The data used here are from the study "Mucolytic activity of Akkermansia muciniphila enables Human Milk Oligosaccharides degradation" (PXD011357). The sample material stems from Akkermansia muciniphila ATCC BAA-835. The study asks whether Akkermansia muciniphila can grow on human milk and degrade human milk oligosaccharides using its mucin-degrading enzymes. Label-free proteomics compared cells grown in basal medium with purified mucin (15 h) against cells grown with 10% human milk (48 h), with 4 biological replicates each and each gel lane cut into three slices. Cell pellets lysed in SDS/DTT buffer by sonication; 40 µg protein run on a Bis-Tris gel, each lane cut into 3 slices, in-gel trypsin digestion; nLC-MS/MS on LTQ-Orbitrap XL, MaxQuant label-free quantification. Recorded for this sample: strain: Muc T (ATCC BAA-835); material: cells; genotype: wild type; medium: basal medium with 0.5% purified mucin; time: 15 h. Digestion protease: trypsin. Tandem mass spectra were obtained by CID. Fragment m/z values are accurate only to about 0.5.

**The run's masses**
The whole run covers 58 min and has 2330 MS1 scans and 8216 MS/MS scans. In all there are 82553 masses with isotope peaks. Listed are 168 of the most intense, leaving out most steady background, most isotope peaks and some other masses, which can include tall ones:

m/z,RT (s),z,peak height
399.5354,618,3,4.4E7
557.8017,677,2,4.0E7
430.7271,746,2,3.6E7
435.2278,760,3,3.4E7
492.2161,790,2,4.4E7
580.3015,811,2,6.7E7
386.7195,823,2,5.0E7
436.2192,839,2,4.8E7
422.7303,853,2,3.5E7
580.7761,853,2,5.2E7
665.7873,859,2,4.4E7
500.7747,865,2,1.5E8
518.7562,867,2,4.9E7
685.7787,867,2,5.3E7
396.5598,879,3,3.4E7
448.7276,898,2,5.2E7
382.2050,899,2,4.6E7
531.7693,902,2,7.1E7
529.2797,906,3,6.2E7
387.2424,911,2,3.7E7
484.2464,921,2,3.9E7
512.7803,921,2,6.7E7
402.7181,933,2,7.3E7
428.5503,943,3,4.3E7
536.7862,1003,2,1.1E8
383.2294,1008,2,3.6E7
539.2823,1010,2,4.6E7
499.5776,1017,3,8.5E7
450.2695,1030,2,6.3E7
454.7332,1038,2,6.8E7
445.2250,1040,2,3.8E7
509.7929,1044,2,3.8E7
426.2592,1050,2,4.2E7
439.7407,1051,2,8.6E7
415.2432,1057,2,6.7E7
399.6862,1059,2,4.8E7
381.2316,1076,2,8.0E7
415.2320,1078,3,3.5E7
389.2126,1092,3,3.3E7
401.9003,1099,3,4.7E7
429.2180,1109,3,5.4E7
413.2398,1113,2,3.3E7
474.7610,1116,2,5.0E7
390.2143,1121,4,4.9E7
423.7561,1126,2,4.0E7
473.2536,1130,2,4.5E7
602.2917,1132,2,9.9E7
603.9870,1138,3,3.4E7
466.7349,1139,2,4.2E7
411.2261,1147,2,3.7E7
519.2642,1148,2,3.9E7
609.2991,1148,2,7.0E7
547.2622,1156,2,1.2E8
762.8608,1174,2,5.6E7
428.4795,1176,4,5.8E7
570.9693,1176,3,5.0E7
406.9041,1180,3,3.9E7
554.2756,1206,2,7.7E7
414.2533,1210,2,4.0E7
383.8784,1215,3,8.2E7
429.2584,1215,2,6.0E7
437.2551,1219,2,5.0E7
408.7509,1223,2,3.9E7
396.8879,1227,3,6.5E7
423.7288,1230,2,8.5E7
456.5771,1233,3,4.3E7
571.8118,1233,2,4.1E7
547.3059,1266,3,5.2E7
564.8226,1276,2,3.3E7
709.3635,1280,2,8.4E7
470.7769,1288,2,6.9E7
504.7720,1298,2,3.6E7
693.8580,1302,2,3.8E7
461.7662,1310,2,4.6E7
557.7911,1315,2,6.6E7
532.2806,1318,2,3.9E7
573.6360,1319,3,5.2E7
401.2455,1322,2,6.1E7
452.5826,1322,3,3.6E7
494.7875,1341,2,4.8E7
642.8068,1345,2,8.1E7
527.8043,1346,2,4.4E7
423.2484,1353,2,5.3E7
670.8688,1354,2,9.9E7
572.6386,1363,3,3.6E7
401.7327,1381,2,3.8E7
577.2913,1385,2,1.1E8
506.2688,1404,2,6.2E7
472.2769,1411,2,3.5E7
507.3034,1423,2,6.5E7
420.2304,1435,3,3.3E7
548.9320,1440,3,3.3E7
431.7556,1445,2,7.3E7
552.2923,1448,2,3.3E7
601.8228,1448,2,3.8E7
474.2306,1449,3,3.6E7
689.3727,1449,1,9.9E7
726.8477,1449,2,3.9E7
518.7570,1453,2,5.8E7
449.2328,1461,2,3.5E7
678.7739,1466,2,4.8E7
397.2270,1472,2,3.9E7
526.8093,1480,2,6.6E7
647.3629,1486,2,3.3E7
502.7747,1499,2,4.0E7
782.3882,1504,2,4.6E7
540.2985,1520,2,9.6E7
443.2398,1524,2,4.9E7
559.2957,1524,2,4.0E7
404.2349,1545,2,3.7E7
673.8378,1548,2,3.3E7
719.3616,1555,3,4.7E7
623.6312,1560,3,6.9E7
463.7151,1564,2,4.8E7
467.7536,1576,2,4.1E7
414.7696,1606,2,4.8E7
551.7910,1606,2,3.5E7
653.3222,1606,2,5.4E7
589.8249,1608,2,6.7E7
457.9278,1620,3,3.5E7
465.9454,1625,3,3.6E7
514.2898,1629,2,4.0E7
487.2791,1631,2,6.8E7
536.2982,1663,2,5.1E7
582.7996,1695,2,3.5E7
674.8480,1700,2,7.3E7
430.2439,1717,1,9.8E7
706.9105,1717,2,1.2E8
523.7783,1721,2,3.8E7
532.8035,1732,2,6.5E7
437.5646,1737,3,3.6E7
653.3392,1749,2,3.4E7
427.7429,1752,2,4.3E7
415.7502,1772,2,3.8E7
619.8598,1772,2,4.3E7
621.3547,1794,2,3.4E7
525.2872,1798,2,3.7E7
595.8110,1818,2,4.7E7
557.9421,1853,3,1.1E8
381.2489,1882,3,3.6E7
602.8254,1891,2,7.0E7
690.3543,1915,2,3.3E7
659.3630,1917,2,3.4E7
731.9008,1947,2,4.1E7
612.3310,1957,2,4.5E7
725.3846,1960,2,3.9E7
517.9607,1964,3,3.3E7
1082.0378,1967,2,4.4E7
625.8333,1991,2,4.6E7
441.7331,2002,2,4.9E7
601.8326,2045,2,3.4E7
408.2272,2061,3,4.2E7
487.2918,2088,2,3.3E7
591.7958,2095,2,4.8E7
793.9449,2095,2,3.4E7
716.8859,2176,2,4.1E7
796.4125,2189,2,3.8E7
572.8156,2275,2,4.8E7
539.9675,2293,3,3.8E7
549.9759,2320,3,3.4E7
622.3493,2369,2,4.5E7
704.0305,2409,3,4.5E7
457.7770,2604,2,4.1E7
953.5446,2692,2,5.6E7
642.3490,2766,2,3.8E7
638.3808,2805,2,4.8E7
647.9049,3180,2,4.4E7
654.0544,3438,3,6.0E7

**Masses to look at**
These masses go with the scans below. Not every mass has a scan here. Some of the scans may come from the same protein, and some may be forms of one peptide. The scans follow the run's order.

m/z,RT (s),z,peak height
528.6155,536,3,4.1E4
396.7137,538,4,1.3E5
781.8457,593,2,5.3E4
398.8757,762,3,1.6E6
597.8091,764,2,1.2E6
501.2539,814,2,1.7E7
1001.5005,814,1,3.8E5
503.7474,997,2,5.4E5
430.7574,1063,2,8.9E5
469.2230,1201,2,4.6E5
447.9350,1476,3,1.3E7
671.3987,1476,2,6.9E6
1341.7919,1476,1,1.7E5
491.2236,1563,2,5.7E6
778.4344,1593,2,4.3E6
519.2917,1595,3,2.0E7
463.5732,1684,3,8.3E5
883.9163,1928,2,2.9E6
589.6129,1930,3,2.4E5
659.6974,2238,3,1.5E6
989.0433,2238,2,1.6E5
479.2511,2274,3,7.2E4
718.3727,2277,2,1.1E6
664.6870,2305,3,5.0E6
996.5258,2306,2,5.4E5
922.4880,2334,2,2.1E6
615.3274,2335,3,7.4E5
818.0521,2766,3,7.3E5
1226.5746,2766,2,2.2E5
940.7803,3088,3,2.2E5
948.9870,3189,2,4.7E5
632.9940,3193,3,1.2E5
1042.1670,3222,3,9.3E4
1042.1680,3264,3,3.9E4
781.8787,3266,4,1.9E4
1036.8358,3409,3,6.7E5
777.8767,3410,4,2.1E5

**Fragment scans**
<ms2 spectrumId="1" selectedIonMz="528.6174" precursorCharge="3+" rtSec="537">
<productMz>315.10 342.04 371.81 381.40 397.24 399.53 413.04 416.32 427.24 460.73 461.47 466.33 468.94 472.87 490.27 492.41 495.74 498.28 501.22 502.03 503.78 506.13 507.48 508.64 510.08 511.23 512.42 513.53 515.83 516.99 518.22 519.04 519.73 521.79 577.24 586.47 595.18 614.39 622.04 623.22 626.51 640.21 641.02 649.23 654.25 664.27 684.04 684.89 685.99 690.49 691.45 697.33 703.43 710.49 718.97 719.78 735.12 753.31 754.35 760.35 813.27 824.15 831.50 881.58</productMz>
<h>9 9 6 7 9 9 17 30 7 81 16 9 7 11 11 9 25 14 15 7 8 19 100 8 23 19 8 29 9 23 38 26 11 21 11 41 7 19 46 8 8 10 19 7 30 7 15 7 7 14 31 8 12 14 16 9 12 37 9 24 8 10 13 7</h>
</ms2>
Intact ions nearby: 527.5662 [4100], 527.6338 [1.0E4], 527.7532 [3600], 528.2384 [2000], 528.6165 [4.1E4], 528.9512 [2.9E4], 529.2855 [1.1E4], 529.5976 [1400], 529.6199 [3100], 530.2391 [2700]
Fragment ions: 518.22 y6, 703.43 y8 +GK, 760.35 y9 +G, 831.50 y10 +A, 416.32 y10^2+, 586.47 y14^2+, 622.04 y15^2+ +A, 690.49 y16^2+ +H, 718.97 y17^2+ +G, 342.04 b3 +M(+15.99)GH, 654.25 b7, 753.31 b8 +V, 684.04 b16^2+, 501.22 y6-17, 413.04 b4 or b9^2+, 460.73 y16^3+ or b11-18^2+, 502.03 y6-17 iso1, 754.35 b8 iso1
ID: M(+15.99)GHAGAIVAGGKGTAAAK 99%

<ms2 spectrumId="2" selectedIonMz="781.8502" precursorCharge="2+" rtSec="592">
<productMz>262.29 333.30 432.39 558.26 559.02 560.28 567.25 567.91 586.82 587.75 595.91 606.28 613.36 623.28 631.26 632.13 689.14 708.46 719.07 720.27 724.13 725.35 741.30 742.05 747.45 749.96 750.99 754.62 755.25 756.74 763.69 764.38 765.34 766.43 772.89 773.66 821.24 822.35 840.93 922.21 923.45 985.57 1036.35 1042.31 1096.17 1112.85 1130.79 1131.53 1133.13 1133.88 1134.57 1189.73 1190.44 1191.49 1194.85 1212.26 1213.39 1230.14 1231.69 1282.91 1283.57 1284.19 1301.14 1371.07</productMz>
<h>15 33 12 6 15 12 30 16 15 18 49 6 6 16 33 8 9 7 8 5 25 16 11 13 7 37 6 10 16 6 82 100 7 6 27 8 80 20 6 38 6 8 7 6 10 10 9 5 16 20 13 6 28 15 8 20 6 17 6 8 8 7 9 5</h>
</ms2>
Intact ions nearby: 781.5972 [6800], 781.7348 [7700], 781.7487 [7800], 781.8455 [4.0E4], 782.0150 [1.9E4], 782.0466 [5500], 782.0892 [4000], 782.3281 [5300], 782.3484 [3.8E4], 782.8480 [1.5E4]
Fragment ions: 262.29 y2 +SR, 333.30 y3 +A, 432.39 y4 +V, 560.28 y6 +GA, 764.38 y8 +GM(+15.99), 821.24 y9 +G, 922.21 y10 +T, 1036.35 y11 +N, 567.25 y12^2+ +P, 1190.44 y13 +G, 595.91 y13^2+, 631.26 y14^2+ +A, 742.05 b8, 1131.53 b13, 558.26 y12-18^2+, 586.82 y13-18^2+, 623.28 b7-18, 724.13 b8-18, 1042.31 b12-18, 1212.26 b14-18, 689.14 y7-18 or y15^2+, 772.89 prec-18^2+, 765.34 y8 iso1, 822.35 y9 iso1, 1191.49 y13 iso1
ID: EGDAGPNTGGM(+15.99)GAVASR 99%

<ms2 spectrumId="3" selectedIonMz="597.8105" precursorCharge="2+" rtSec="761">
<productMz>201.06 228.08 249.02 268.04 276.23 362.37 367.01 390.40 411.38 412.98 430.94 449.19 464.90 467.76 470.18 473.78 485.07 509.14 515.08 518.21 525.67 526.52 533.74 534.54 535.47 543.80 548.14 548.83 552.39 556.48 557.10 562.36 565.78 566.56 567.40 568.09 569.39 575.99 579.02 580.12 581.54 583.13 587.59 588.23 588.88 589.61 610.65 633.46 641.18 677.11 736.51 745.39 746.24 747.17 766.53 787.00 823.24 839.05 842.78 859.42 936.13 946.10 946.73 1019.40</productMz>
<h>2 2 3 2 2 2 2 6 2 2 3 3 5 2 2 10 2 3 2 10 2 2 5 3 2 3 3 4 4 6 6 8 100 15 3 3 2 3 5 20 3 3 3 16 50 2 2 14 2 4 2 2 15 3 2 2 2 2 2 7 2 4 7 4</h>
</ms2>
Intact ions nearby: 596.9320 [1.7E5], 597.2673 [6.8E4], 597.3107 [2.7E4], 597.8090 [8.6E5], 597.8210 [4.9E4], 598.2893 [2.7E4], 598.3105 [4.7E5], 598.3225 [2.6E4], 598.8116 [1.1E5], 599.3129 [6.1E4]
Fragment ions: 276.23 y2 +TR, 518.21 y4 +KN, 633.46 y5 +D, 746.24 y6 +I, 859.42 y7 +L, 473.78 y8^2+ +S, 249.02 b2 +M(+15.99)T, 449.19 b4 +SL, 562.36 b5 +I, 677.11 b6 +D, 588.88 prec-18^2+, 747.17 y6 iso1
ID: M(+15.99)TSLIDKNTR 99%

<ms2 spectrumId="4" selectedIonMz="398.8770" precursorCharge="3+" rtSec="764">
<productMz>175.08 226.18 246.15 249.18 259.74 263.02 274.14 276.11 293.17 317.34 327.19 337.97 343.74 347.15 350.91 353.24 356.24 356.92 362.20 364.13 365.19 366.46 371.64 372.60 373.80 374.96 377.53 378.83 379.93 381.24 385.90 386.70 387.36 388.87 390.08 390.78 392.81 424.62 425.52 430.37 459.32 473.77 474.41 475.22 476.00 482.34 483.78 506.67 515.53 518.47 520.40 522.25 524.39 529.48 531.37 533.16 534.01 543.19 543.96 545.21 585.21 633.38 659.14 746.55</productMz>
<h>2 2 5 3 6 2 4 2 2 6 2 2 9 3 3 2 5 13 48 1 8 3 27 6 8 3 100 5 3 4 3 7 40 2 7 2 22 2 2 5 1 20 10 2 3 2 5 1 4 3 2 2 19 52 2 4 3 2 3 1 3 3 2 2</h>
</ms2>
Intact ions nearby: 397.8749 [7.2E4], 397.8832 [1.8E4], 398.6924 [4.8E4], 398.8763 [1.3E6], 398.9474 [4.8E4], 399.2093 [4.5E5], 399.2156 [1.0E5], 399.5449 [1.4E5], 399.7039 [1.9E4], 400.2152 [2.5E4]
Same neutral mass as scan 3, in a different charge state and at about the same time. Shared peaks include scan 3's b2, y2, y5, y6 and y8^2+.
Fragment ions: 276.11 y2 +TR, 390.08 y3 +N, 633.38 y5 +DK, 317.34 y5^2+, 746.55 y6 +I, 373.80 y6^2+, 430.37 y7^2+ +L, 473.77 y8^2+ +S, 524.39 y9^2+ +T, 249.18 b2 +M(+15.99)T, 392.81 prec-18^3+
ID: M(+15.99)TSLIDKNTR 99%

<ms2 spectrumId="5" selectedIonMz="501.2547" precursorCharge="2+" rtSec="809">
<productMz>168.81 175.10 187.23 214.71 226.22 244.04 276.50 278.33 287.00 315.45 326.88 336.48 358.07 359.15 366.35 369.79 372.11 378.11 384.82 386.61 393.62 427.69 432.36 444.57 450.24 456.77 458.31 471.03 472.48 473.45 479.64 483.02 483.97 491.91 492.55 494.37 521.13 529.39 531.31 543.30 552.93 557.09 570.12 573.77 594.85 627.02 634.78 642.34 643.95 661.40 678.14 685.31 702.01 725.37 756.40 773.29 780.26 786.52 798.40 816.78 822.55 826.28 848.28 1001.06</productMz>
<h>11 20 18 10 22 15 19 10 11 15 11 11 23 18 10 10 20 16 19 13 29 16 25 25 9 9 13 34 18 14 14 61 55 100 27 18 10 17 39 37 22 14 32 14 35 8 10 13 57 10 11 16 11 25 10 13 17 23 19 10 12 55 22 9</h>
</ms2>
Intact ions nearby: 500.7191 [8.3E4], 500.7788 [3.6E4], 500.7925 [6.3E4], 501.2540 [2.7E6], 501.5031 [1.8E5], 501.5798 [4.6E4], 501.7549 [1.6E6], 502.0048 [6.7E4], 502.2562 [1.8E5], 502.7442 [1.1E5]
Fragment ions: 175.10 y1 +R, 432.36 y4 +AEG, 531.31 y5 +V, 773.29 y7 +EL, 358.07 b3 +NNE, 471.03 b4 +L, 570.12 b5 +V, 491.91 prec-18^2+
ID: NNELVAEGR 98%

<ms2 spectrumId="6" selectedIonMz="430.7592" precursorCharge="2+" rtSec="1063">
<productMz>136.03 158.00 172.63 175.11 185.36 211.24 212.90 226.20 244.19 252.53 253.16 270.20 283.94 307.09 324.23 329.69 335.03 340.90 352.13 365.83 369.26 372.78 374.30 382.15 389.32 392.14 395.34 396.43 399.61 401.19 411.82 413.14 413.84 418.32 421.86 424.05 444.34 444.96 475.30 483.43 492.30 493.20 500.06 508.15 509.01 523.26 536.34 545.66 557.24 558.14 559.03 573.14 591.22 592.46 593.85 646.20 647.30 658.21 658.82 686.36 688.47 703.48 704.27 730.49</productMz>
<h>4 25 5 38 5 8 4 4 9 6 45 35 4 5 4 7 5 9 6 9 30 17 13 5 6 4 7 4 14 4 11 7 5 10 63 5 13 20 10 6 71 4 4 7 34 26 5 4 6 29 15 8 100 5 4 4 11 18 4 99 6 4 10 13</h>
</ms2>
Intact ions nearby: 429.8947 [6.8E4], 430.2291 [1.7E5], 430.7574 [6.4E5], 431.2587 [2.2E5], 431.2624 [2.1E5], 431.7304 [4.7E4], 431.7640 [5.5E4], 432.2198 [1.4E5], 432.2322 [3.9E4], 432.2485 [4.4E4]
Fragment ions: 175.11 y1 +R, 395.34 y3 +GY, 492.30 y4 +P, 591.22 y5 +V, 374.30 y6^2+ +R, 270.20 b2 +IR, 369.26 b3 +V, 523.26 b5 +PG, 686.36 b6 +Y, 158.00 y1-17, 475.30 y4-17, 730.49 y6-17, 253.16 b2-17, 352.13 b3-17, 421.86 prec-18^2+, 136.03 imm(Y), 493.20 y4 iso1
ID: IRVPGYR 99%

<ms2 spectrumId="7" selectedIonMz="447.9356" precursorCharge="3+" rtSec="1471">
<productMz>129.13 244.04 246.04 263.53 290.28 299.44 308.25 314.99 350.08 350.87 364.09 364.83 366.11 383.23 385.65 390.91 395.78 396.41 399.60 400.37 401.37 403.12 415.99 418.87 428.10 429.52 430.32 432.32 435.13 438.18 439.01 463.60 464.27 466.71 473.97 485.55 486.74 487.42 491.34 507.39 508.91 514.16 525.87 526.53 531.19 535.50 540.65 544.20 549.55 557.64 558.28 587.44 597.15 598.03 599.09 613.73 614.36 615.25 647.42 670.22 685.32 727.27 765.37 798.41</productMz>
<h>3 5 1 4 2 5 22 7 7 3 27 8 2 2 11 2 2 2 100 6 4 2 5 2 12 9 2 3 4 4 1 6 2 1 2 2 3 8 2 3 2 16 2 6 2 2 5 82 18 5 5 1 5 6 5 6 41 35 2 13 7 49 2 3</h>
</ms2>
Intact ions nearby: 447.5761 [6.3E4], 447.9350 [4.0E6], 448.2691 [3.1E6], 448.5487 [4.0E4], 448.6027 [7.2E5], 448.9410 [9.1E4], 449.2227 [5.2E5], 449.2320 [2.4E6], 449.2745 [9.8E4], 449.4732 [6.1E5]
Fragment ions: 314.99 y3 +APK, 487.42 y5 +AT, 544.20 y6 +G, 438.18 y9^2+ +FIA, 473.97 y10^2+ +A, 614.36 b6, 727.27 b7 +I, 364.09 b7^2+, 798.41 b8 +A, 399.60 b8^2+, 428.10 b9^2+ +G, 514.16 b11^2+ +AT, 429.52 y9-18^2+ or y9-17^2+, 549.55 b12^2+ or y12-18^2+
ID: KPVAAFIAGATAPK 99%

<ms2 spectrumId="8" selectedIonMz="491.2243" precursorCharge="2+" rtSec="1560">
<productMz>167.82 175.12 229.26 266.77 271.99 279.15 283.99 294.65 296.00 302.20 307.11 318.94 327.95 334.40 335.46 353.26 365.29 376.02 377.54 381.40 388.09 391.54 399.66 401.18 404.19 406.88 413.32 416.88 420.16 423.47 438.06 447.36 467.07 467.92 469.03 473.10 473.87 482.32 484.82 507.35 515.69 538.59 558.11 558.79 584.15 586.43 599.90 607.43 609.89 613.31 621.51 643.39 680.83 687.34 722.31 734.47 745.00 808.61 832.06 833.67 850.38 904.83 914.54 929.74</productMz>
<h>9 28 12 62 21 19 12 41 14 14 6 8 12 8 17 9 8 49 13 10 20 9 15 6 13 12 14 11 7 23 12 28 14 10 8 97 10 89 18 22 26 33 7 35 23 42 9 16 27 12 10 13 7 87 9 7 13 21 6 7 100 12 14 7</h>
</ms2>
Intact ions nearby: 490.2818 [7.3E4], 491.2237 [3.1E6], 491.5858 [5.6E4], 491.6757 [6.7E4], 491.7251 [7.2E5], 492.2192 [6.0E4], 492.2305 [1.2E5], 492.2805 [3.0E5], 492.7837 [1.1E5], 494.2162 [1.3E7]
Fragment ions: 558.11 y4, 687.34 y5 +E, 850.38 y6 +Y, 482.32 prec-18^2+
ID: MYEYTFK 75%

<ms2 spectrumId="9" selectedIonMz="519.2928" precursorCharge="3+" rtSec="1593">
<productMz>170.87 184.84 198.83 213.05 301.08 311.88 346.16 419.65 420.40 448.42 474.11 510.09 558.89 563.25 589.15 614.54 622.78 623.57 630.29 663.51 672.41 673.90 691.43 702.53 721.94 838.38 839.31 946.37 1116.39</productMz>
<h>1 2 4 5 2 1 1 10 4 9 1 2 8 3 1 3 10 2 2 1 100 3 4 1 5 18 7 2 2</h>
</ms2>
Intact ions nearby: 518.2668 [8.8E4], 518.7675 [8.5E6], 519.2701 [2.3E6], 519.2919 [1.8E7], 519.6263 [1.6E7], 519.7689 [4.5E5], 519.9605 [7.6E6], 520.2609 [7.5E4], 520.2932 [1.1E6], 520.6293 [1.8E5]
Fragment ions: 630.29 y6, 946.37 y10, 558.89 y12^2+ +GI, 622.78 y13^2+ +Q, 672.41 y14^2+ +V, 448.42 y14^3+, 721.94 y15^2+ +V, 213.05 b2 +LV, 838.38 b9-17, 419.65 b9-18^2+ or b9-17^2+, 839.31 b9-17 iso1
ID: LVVQGITGSAGAFHAK 90%

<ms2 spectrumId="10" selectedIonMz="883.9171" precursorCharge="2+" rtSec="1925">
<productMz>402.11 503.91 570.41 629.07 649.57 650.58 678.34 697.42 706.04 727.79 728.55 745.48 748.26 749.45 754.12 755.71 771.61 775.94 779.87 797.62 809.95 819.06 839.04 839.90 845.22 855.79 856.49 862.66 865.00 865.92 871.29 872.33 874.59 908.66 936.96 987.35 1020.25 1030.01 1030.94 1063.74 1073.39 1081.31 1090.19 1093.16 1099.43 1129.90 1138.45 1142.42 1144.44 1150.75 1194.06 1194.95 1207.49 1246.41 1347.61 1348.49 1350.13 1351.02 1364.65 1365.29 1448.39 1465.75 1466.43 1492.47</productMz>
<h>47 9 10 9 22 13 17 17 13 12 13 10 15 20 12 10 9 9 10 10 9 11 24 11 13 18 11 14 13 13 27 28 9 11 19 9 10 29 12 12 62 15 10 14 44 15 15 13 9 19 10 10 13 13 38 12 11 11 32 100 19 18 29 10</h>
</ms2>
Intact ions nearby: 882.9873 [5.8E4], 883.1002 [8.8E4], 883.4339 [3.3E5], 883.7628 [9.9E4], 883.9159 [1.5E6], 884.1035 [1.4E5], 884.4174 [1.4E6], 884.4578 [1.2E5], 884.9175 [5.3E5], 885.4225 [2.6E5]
Fragment ions: 402.11 y4, 629.07 y7 +AGV, 1099.43 y12, 1246.41 y13 +F, 1492.47 y15 +MD, 1138.45 b10, 1365.29 b13 +AGV, 1466.43 b14 +T, 503.91 b4-17, 1347.61 b13-18, 1448.39 b14-18, 1348.49 b13-18 iso1
ID: NC(+57.02)MDFGTNVVAGVTPGK 90%

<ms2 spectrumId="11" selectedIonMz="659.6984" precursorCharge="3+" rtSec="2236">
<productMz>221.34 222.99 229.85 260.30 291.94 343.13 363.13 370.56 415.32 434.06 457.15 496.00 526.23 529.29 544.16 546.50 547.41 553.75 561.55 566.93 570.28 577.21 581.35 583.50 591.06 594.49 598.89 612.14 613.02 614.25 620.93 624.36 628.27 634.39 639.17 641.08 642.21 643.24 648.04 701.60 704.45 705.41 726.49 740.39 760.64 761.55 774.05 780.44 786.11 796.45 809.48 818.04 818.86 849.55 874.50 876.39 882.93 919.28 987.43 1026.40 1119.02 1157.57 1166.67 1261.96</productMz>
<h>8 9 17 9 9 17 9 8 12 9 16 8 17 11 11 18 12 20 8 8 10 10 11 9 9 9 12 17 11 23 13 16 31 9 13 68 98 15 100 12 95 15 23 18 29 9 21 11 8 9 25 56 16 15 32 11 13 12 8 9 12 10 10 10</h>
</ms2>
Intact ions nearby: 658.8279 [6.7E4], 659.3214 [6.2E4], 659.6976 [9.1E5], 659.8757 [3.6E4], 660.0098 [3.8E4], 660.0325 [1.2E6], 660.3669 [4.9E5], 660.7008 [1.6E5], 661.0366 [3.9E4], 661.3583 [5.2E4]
Fragment ions: 648.04 y12^2+, 704.45 y13^2+ +I, 818.04 y15^2+ +NL, 874.50 y16^2+ +L, 229.85 b2 +DN, 343.13 b3 +L, 457.15 b4 +N, 570.28 b5 +L, 583.50 y11^2+ or y16^3+
ID: DNLNLIEVQIPAADPAKR 90%

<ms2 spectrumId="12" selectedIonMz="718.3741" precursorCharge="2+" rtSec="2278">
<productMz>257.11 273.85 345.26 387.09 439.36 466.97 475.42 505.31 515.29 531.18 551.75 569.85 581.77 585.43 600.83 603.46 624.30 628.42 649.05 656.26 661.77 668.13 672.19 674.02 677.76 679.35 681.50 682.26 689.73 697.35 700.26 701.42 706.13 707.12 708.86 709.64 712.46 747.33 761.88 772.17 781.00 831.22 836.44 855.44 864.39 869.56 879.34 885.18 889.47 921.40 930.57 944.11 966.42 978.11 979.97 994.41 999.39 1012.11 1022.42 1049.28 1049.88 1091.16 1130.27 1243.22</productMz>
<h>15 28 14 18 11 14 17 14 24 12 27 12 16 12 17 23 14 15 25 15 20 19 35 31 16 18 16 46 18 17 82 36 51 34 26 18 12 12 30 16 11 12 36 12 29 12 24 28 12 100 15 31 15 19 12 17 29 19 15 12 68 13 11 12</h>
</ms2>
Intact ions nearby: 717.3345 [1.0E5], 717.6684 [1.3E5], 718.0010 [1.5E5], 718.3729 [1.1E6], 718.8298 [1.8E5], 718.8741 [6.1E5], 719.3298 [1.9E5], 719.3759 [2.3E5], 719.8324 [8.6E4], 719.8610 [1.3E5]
Fragment ions: 345.26 y3 +VAR, 864.39 y8, 921.40 y9 +G, 1049.28 y10 +Q, 581.77 y11^2+ +I, 661.77 y12^2+ +C(+57.02), 387.09 b3 +LC(+57.02)I, 515.29 b4 +Q
ID: LC(+57.02)IQGGFDSLVAR 99%

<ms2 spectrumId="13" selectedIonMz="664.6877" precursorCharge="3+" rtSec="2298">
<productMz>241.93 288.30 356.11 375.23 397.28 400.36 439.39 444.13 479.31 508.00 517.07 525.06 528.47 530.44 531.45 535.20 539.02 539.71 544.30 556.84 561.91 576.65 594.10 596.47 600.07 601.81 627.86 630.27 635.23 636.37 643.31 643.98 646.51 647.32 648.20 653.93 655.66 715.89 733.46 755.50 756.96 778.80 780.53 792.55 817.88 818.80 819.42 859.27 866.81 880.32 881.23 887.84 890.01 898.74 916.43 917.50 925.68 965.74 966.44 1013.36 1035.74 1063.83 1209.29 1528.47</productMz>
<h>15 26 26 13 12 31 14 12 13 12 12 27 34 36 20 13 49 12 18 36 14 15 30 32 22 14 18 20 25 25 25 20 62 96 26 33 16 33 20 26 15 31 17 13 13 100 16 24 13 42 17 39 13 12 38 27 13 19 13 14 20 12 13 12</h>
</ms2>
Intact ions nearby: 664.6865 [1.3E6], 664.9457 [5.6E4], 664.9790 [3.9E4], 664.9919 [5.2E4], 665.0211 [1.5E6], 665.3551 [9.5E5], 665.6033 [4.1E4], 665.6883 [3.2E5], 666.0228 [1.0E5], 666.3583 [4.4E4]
Fragment ions: 517.07 y5, 733.46 y7 +DT, 880.32 y8 +F, 539.02 y10^2+ +PV, 818.80 y15^2+, 356.11 b4, 916.43 b9, 1013.36 b10 +P, 556.84 b11^2+ +V, 630.27 b12^2+ +F, 887.84 b17^2+, 643.31 y12-18^2+, 778.80 b15-18^2+, 881.23 y8 iso1, 917.50 b9 iso1
ID: GGQLFEGKVPVFDTVAEAK 90%

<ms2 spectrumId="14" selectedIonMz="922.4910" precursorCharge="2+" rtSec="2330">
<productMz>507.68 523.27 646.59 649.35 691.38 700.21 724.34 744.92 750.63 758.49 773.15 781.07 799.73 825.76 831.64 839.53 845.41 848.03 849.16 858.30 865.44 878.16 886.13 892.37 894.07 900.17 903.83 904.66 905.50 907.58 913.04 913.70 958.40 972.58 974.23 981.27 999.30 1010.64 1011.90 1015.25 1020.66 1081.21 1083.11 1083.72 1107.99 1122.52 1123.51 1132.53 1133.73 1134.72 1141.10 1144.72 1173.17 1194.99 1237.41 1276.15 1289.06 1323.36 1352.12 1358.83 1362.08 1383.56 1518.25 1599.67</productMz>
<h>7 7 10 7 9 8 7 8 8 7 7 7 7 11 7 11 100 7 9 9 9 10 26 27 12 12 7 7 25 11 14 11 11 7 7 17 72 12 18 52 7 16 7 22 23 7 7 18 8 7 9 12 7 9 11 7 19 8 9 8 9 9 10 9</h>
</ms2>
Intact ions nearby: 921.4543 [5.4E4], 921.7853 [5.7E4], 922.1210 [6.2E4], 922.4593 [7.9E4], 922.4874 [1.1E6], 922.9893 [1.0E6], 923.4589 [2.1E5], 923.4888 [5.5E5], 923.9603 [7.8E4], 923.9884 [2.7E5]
Fragment ions: 649.35 y5, 845.41 y7 +PV, 958.40 y8 +I, 1015.25 y9 +G, 700.21 b6, 886.13 b8 +EG, 999.30 b9 +I, 1599.67 y14-18, 981.27 b9-18, 858.30 a8
ID: LIVC(+57.02)ITEGIPVQDMQK 99%

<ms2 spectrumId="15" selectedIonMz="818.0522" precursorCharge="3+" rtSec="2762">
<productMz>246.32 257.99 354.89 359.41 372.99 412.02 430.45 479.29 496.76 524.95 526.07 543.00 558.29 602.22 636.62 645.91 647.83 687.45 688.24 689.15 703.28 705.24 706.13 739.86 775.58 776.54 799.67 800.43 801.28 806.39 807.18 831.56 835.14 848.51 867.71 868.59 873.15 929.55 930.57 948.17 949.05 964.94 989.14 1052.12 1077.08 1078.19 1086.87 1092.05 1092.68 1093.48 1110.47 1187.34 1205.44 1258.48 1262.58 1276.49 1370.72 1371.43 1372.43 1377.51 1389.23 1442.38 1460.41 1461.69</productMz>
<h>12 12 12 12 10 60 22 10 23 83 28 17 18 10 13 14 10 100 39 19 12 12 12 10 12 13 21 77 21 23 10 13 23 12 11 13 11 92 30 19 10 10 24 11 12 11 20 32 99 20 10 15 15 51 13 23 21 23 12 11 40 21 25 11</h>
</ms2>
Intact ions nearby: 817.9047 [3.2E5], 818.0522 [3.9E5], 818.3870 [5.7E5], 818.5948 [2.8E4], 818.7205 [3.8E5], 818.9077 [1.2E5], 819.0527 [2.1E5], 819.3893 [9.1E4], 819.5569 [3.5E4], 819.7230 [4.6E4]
Fragment ions: 831.56 y7, 1276.49 y11, 1052.12 y19^2+, 848.51 b8, 989.14 b18^2+
ID: FSDPNESASQIMNEAINQTLSR 90%

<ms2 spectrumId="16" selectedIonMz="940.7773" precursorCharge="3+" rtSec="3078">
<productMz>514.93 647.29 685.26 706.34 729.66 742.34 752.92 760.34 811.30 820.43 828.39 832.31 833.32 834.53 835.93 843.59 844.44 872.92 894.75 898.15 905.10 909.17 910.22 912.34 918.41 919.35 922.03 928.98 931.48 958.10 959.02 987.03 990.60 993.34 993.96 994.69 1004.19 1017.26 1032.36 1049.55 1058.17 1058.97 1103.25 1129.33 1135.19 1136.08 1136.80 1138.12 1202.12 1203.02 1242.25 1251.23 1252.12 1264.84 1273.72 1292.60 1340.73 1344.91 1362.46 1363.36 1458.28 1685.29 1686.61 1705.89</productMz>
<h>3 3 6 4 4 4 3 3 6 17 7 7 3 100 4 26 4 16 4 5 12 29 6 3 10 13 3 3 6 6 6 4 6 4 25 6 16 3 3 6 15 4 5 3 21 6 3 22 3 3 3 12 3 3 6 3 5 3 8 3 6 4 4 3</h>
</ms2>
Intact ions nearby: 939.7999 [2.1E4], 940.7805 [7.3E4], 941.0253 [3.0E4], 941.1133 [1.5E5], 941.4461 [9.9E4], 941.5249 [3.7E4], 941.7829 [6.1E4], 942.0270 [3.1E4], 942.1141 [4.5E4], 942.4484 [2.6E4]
Fragment ions: 685.26 y6, 832.31 y7 +F, 919.35 y8 +S, 1362.46 y13, 843.59 y16^2+ +PLL, 909.17 y17^2+ +M, 993.96 y19^2+ +AV, 1058.17 y20^2+ +Q, 1138.12 y21^2+ +C(+57.02), 1251.23 y23^2+ +PE, 872.92 y24^3+ +D, 905.10 b8, 1004.19 b9 +V, 1135.19 b10 +M, 1273.72 b23^2+, 834.53 y23^3+ or y16-18^2+, 833.32 y7 iso1, 1136.08 b10 iso1, 1363.36 y13 iso1
ID: FGDPEC(+57.02)QAVMPLLSGDLASFC(+57.02)LHGAK 99%

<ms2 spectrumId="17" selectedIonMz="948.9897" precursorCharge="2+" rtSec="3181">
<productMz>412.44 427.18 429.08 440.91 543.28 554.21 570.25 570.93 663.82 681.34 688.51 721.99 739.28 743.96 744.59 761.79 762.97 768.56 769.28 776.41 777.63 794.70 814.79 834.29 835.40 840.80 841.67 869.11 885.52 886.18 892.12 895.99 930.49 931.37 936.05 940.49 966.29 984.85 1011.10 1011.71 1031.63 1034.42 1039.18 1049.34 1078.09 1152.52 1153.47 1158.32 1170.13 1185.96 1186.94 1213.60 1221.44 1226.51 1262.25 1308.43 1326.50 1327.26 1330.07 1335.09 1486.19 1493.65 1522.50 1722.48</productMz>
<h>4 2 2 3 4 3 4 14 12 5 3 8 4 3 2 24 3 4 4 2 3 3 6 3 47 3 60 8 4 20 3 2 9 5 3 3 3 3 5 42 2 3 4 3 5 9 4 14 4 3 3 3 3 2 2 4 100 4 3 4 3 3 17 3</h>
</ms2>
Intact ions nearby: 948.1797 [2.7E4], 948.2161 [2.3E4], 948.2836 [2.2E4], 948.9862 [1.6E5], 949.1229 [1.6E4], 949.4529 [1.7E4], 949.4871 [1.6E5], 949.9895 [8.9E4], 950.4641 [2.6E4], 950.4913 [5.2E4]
Fragment ions: 570.25 y4, 1158.32 y10, 1326.50 y12 +PA, 663.82 y12^2+, 1522.50 y14 +PV, 761.79 y14^2+, 835.40 y15^2+ +F, 570.93 b5, 739.28 b7 +PA, 886.18 b8 +F, 1722.48 b16, 1308.43 y12-18, 554.21 b5-17, 869.11 b8-17, 966.29 b9-17, 1152.52 b11-17, 1153.47 b11-17 iso1
ID: INFPVPAFPEGASFFTR 99%

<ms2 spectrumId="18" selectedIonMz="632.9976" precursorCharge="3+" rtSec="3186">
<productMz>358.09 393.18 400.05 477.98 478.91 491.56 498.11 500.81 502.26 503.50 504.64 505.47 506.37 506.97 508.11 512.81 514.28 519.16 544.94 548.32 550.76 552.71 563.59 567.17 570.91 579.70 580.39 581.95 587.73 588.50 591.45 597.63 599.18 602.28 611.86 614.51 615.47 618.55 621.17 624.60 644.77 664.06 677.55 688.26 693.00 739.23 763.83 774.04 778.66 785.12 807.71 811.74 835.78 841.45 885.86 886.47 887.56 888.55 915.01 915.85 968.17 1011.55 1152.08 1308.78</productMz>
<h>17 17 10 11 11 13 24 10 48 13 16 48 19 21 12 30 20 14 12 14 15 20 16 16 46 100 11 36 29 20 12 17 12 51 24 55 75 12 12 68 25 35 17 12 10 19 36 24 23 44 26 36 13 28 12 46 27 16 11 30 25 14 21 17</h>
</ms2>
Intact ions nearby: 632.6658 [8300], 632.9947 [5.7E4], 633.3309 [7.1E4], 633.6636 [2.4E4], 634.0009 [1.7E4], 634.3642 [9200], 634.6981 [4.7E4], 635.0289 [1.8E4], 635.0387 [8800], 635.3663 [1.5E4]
Fragment ions: 785.12 y7, 393.18 y7^2+, 579.70 y10^2+ +FPE, 615.47 y11^2+ +A, 739.23 b7, 886.47 b8 +F, 811.74 b15^2+, 611.86 b12-18^2+, 570.91 b5 or y10-18^2+, 664.06 b13^2+ or y12^2+, 887.56 b8 iso1
ID: INFPVPAFPEGASFFTR 90%

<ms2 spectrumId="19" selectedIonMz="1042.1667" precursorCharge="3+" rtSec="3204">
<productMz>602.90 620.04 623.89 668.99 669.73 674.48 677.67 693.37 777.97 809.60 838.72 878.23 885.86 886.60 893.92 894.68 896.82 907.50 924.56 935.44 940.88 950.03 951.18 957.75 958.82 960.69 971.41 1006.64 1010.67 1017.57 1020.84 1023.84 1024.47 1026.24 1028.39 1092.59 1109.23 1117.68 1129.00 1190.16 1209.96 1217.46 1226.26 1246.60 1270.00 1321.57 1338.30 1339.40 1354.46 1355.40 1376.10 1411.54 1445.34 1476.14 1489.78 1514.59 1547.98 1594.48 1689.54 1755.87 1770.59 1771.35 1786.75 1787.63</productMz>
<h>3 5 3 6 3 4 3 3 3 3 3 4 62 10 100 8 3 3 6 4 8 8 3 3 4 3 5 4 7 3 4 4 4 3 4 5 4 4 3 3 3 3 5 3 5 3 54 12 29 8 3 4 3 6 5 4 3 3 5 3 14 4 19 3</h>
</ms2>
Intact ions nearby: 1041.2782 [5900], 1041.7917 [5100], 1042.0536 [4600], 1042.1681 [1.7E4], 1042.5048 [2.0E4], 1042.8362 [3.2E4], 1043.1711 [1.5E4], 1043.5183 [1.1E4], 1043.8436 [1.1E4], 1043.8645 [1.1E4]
Fragment ions: 1689.54 y17, 1786.75 y18 +P, 893.92 y18^2+, 1338.30 b12, 1376.10 b26^2+, 1411.54 b27^2+ +A, 1514.59 b14-18, 1339.40 b12 iso1, 1787.63 y18 iso1
ID: KATDC(+57.02)NASMIFVPPPFAADAIM(+15.99)EAADAGVK 90%

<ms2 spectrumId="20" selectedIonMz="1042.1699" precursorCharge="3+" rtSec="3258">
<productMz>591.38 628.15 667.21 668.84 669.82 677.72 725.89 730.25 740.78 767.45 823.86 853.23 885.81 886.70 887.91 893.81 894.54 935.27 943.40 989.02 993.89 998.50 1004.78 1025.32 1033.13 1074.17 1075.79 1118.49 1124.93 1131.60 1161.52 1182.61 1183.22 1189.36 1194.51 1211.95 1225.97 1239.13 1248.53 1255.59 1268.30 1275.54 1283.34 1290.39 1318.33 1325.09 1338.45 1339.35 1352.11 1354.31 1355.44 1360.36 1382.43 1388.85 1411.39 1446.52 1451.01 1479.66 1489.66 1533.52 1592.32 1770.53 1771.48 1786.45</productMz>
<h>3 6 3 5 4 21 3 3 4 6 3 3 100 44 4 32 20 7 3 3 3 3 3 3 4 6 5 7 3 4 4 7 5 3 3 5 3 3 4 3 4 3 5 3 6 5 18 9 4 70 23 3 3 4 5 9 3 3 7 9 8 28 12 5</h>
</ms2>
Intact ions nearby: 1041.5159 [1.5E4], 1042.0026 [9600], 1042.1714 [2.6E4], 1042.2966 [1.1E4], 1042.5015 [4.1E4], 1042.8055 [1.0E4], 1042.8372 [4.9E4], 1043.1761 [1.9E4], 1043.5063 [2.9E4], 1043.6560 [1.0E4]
Fragment ions: 1479.66 y15, 1770.53 y18 +PPP, 885.81 y18^2+, 935.27 y19^2+ +V, 628.15 b11^2+, 1354.31 b12 +V, 677.72 b12^2+, 1025.32 b19^2+, 1318.33 b25^2+, 1411.39 b27^2+ +DA, 1355.44 b12 iso1, 1771.48 y18 iso1
ID: KATDC(+57.02)NASM(+15.99)IFVPPPFAADAIMEAADAGVK 98%

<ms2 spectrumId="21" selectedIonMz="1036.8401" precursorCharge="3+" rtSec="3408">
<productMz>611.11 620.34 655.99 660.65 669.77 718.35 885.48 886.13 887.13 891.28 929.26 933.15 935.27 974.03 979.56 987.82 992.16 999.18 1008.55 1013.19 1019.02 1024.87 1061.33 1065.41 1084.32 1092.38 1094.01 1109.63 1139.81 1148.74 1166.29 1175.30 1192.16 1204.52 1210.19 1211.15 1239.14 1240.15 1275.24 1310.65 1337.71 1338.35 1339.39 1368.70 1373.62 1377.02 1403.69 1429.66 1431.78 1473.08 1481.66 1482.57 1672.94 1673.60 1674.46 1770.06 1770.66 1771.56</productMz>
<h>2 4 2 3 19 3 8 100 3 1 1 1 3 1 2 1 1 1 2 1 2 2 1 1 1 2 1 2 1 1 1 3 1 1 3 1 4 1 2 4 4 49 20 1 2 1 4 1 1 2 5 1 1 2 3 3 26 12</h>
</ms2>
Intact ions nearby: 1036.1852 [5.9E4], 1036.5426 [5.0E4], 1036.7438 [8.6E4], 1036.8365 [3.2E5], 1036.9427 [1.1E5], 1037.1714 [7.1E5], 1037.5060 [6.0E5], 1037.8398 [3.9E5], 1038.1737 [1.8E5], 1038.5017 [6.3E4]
Relative to scan 19, the neutral mass is about 15.98 Da lighter. Shared peaks include that scan's b12. Shifted by that mass, divided by the ion's charge: scan 19's b27^2+ to 1403.69, y17 to 1673.60, y18 to 1770.66, y18^2+ to 886.13.
Fragment ions: 1673.60 y17, 1770.66 y18 +P, 886.13 y18^2+, 935.27 y19^2+ +V, 1210.19 y24^2+, 1092.38 b10, 620.34 b11^2+ +F, 1338.35 b12 +V, 669.77 b12^2+, 718.35 b13^2+ +P, 1175.30 b22^2+, 1275.24 b24^2+ +EA, 1310.65 b25^2+ +A, 1403.69 b27^2+ +DA, 1339.39 b12 iso1, 1771.56 y18 iso1
ID: KATDC(+57.02)NASMIFVPPPFAADAIMEAADAGVK 90%

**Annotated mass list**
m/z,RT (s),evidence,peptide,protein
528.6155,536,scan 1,M(+15.99)GHAGAIVAGGKGTAAAK,sucD
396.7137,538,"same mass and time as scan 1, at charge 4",M(+15.99)GHAGAIVAGGKGTAAAK,sucD
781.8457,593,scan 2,EGDAGPNTGGM(+15.99)GAVASR,purD
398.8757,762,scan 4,M(+15.99)TSLIDKNTR,sucD
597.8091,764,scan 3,M(+15.99)TSLIDKNTR,sucD
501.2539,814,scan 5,NNELVAEGR,secD
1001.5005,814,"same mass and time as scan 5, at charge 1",NNELVAEGR,secD
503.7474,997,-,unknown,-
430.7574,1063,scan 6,IRVPGYR,secD
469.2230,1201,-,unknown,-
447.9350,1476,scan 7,KPVAAFIAGATAPK,sucD
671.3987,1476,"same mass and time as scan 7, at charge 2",KPVAAFIAGATAPK,sucD
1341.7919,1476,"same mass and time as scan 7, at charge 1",KPVAAFIAGATAPK,sucD
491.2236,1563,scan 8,MYEYTFK (uncertain),"secD, if the peptide is right"
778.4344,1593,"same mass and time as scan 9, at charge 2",LVVQGITGSAGAFHAK,sucD
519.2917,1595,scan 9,LVVQGITGSAGAFHAK,sucD
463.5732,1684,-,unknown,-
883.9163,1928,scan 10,NC(+57.02)MDFGTNVVAGVTPGK,sucD
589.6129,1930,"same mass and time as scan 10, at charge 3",NC(+57.02)MDFGTNVVAGVTPGK,sucD
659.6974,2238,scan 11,DNLNLIEVQIPAADPAKR,secD
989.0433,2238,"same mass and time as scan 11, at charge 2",DNLNLIEVQIPAADPAKR,secD
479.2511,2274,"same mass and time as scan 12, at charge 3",LC(+57.02)IQGGFDSLVAR,Uncharacterized protein (B2UMZ5)
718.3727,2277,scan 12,LC(+57.02)IQGGFDSLVAR,Uncharacterized protein (B2UMZ5)
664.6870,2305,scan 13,GGQLFEGKVPVFDTVAEAK,sucD
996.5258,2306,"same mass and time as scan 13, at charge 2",GGQLFEGKVPVFDTVAEAK,sucD
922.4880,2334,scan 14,LIVC(+57.02)ITEGIPVQDMQK,sucD
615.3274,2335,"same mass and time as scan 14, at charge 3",LIVC(+57.02)ITEGIPVQDMQK,sucD
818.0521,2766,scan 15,FSDPNESASQIMNEAINQTLSR,secD
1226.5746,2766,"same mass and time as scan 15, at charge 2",FSDPNESASQIMNEAINQTLSR,secD
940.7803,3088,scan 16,FGDPEC(+57.02)QAVMPLLSGDLASFC(+57.02)LHGAK,purD
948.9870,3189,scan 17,INFPVPAFPEGASFFTR,Uncharacterized protein (B2UMZ5)
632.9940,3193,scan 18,INFPVPAFPEGASFFTR,Uncharacterized protein (B2UMZ5)
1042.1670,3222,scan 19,KATDC(+57.02)NASMIFVPPPFAADAIM(+15.99)EAADAGVK,sucD
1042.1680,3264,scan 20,KATDC(+57.02)NASM(+15.99)IFVPPPFAADAIMEAADAGVK,sucD
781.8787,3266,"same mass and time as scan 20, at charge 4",KATDC(+57.02)NASM(+15.99)IFVPPPFAADAIMEAADAGVK,sucD
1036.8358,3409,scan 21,KATDC(+57.02)NASMIFVPPPFAADAIMEAADAGVK,sucD
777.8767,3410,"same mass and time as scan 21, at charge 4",KATDC(+57.02)NASMIFVPPPFAADAIMEAADAGVK,sucD

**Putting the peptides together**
- Scans 1, 3, 4, 7, 9, 10, 13, 14, 19, 20 and 21: 8 peptides of Succinate--CoA ligase [ADP-forming] subunit alpha (sucD, B2UMH4). These scans cover residues 1-108, 230-243 and 247-264 of its 295 residues.
- Scans 2 and 16: 2 peptides of Phosphoribosylamine--glycine ligase (purD, B2UN65). These scans cover residues 215-231 and 285-310 of its 418 residues.
- Scans 5, 6, 11 and 15: 4 peptides of Multifunctional fusion protein (secD, B2UL50). These scans cover residues 126-143, 165-180 and 702-723 of its 793 residues. Scan 8 may belong here too.
- Scans 12, 17 and 18: 2 peptides of Uncharacterized protein (Amuc_0362, B2UMZ5). These scans cover residues 19-31 and 79-95 of its 140 residues.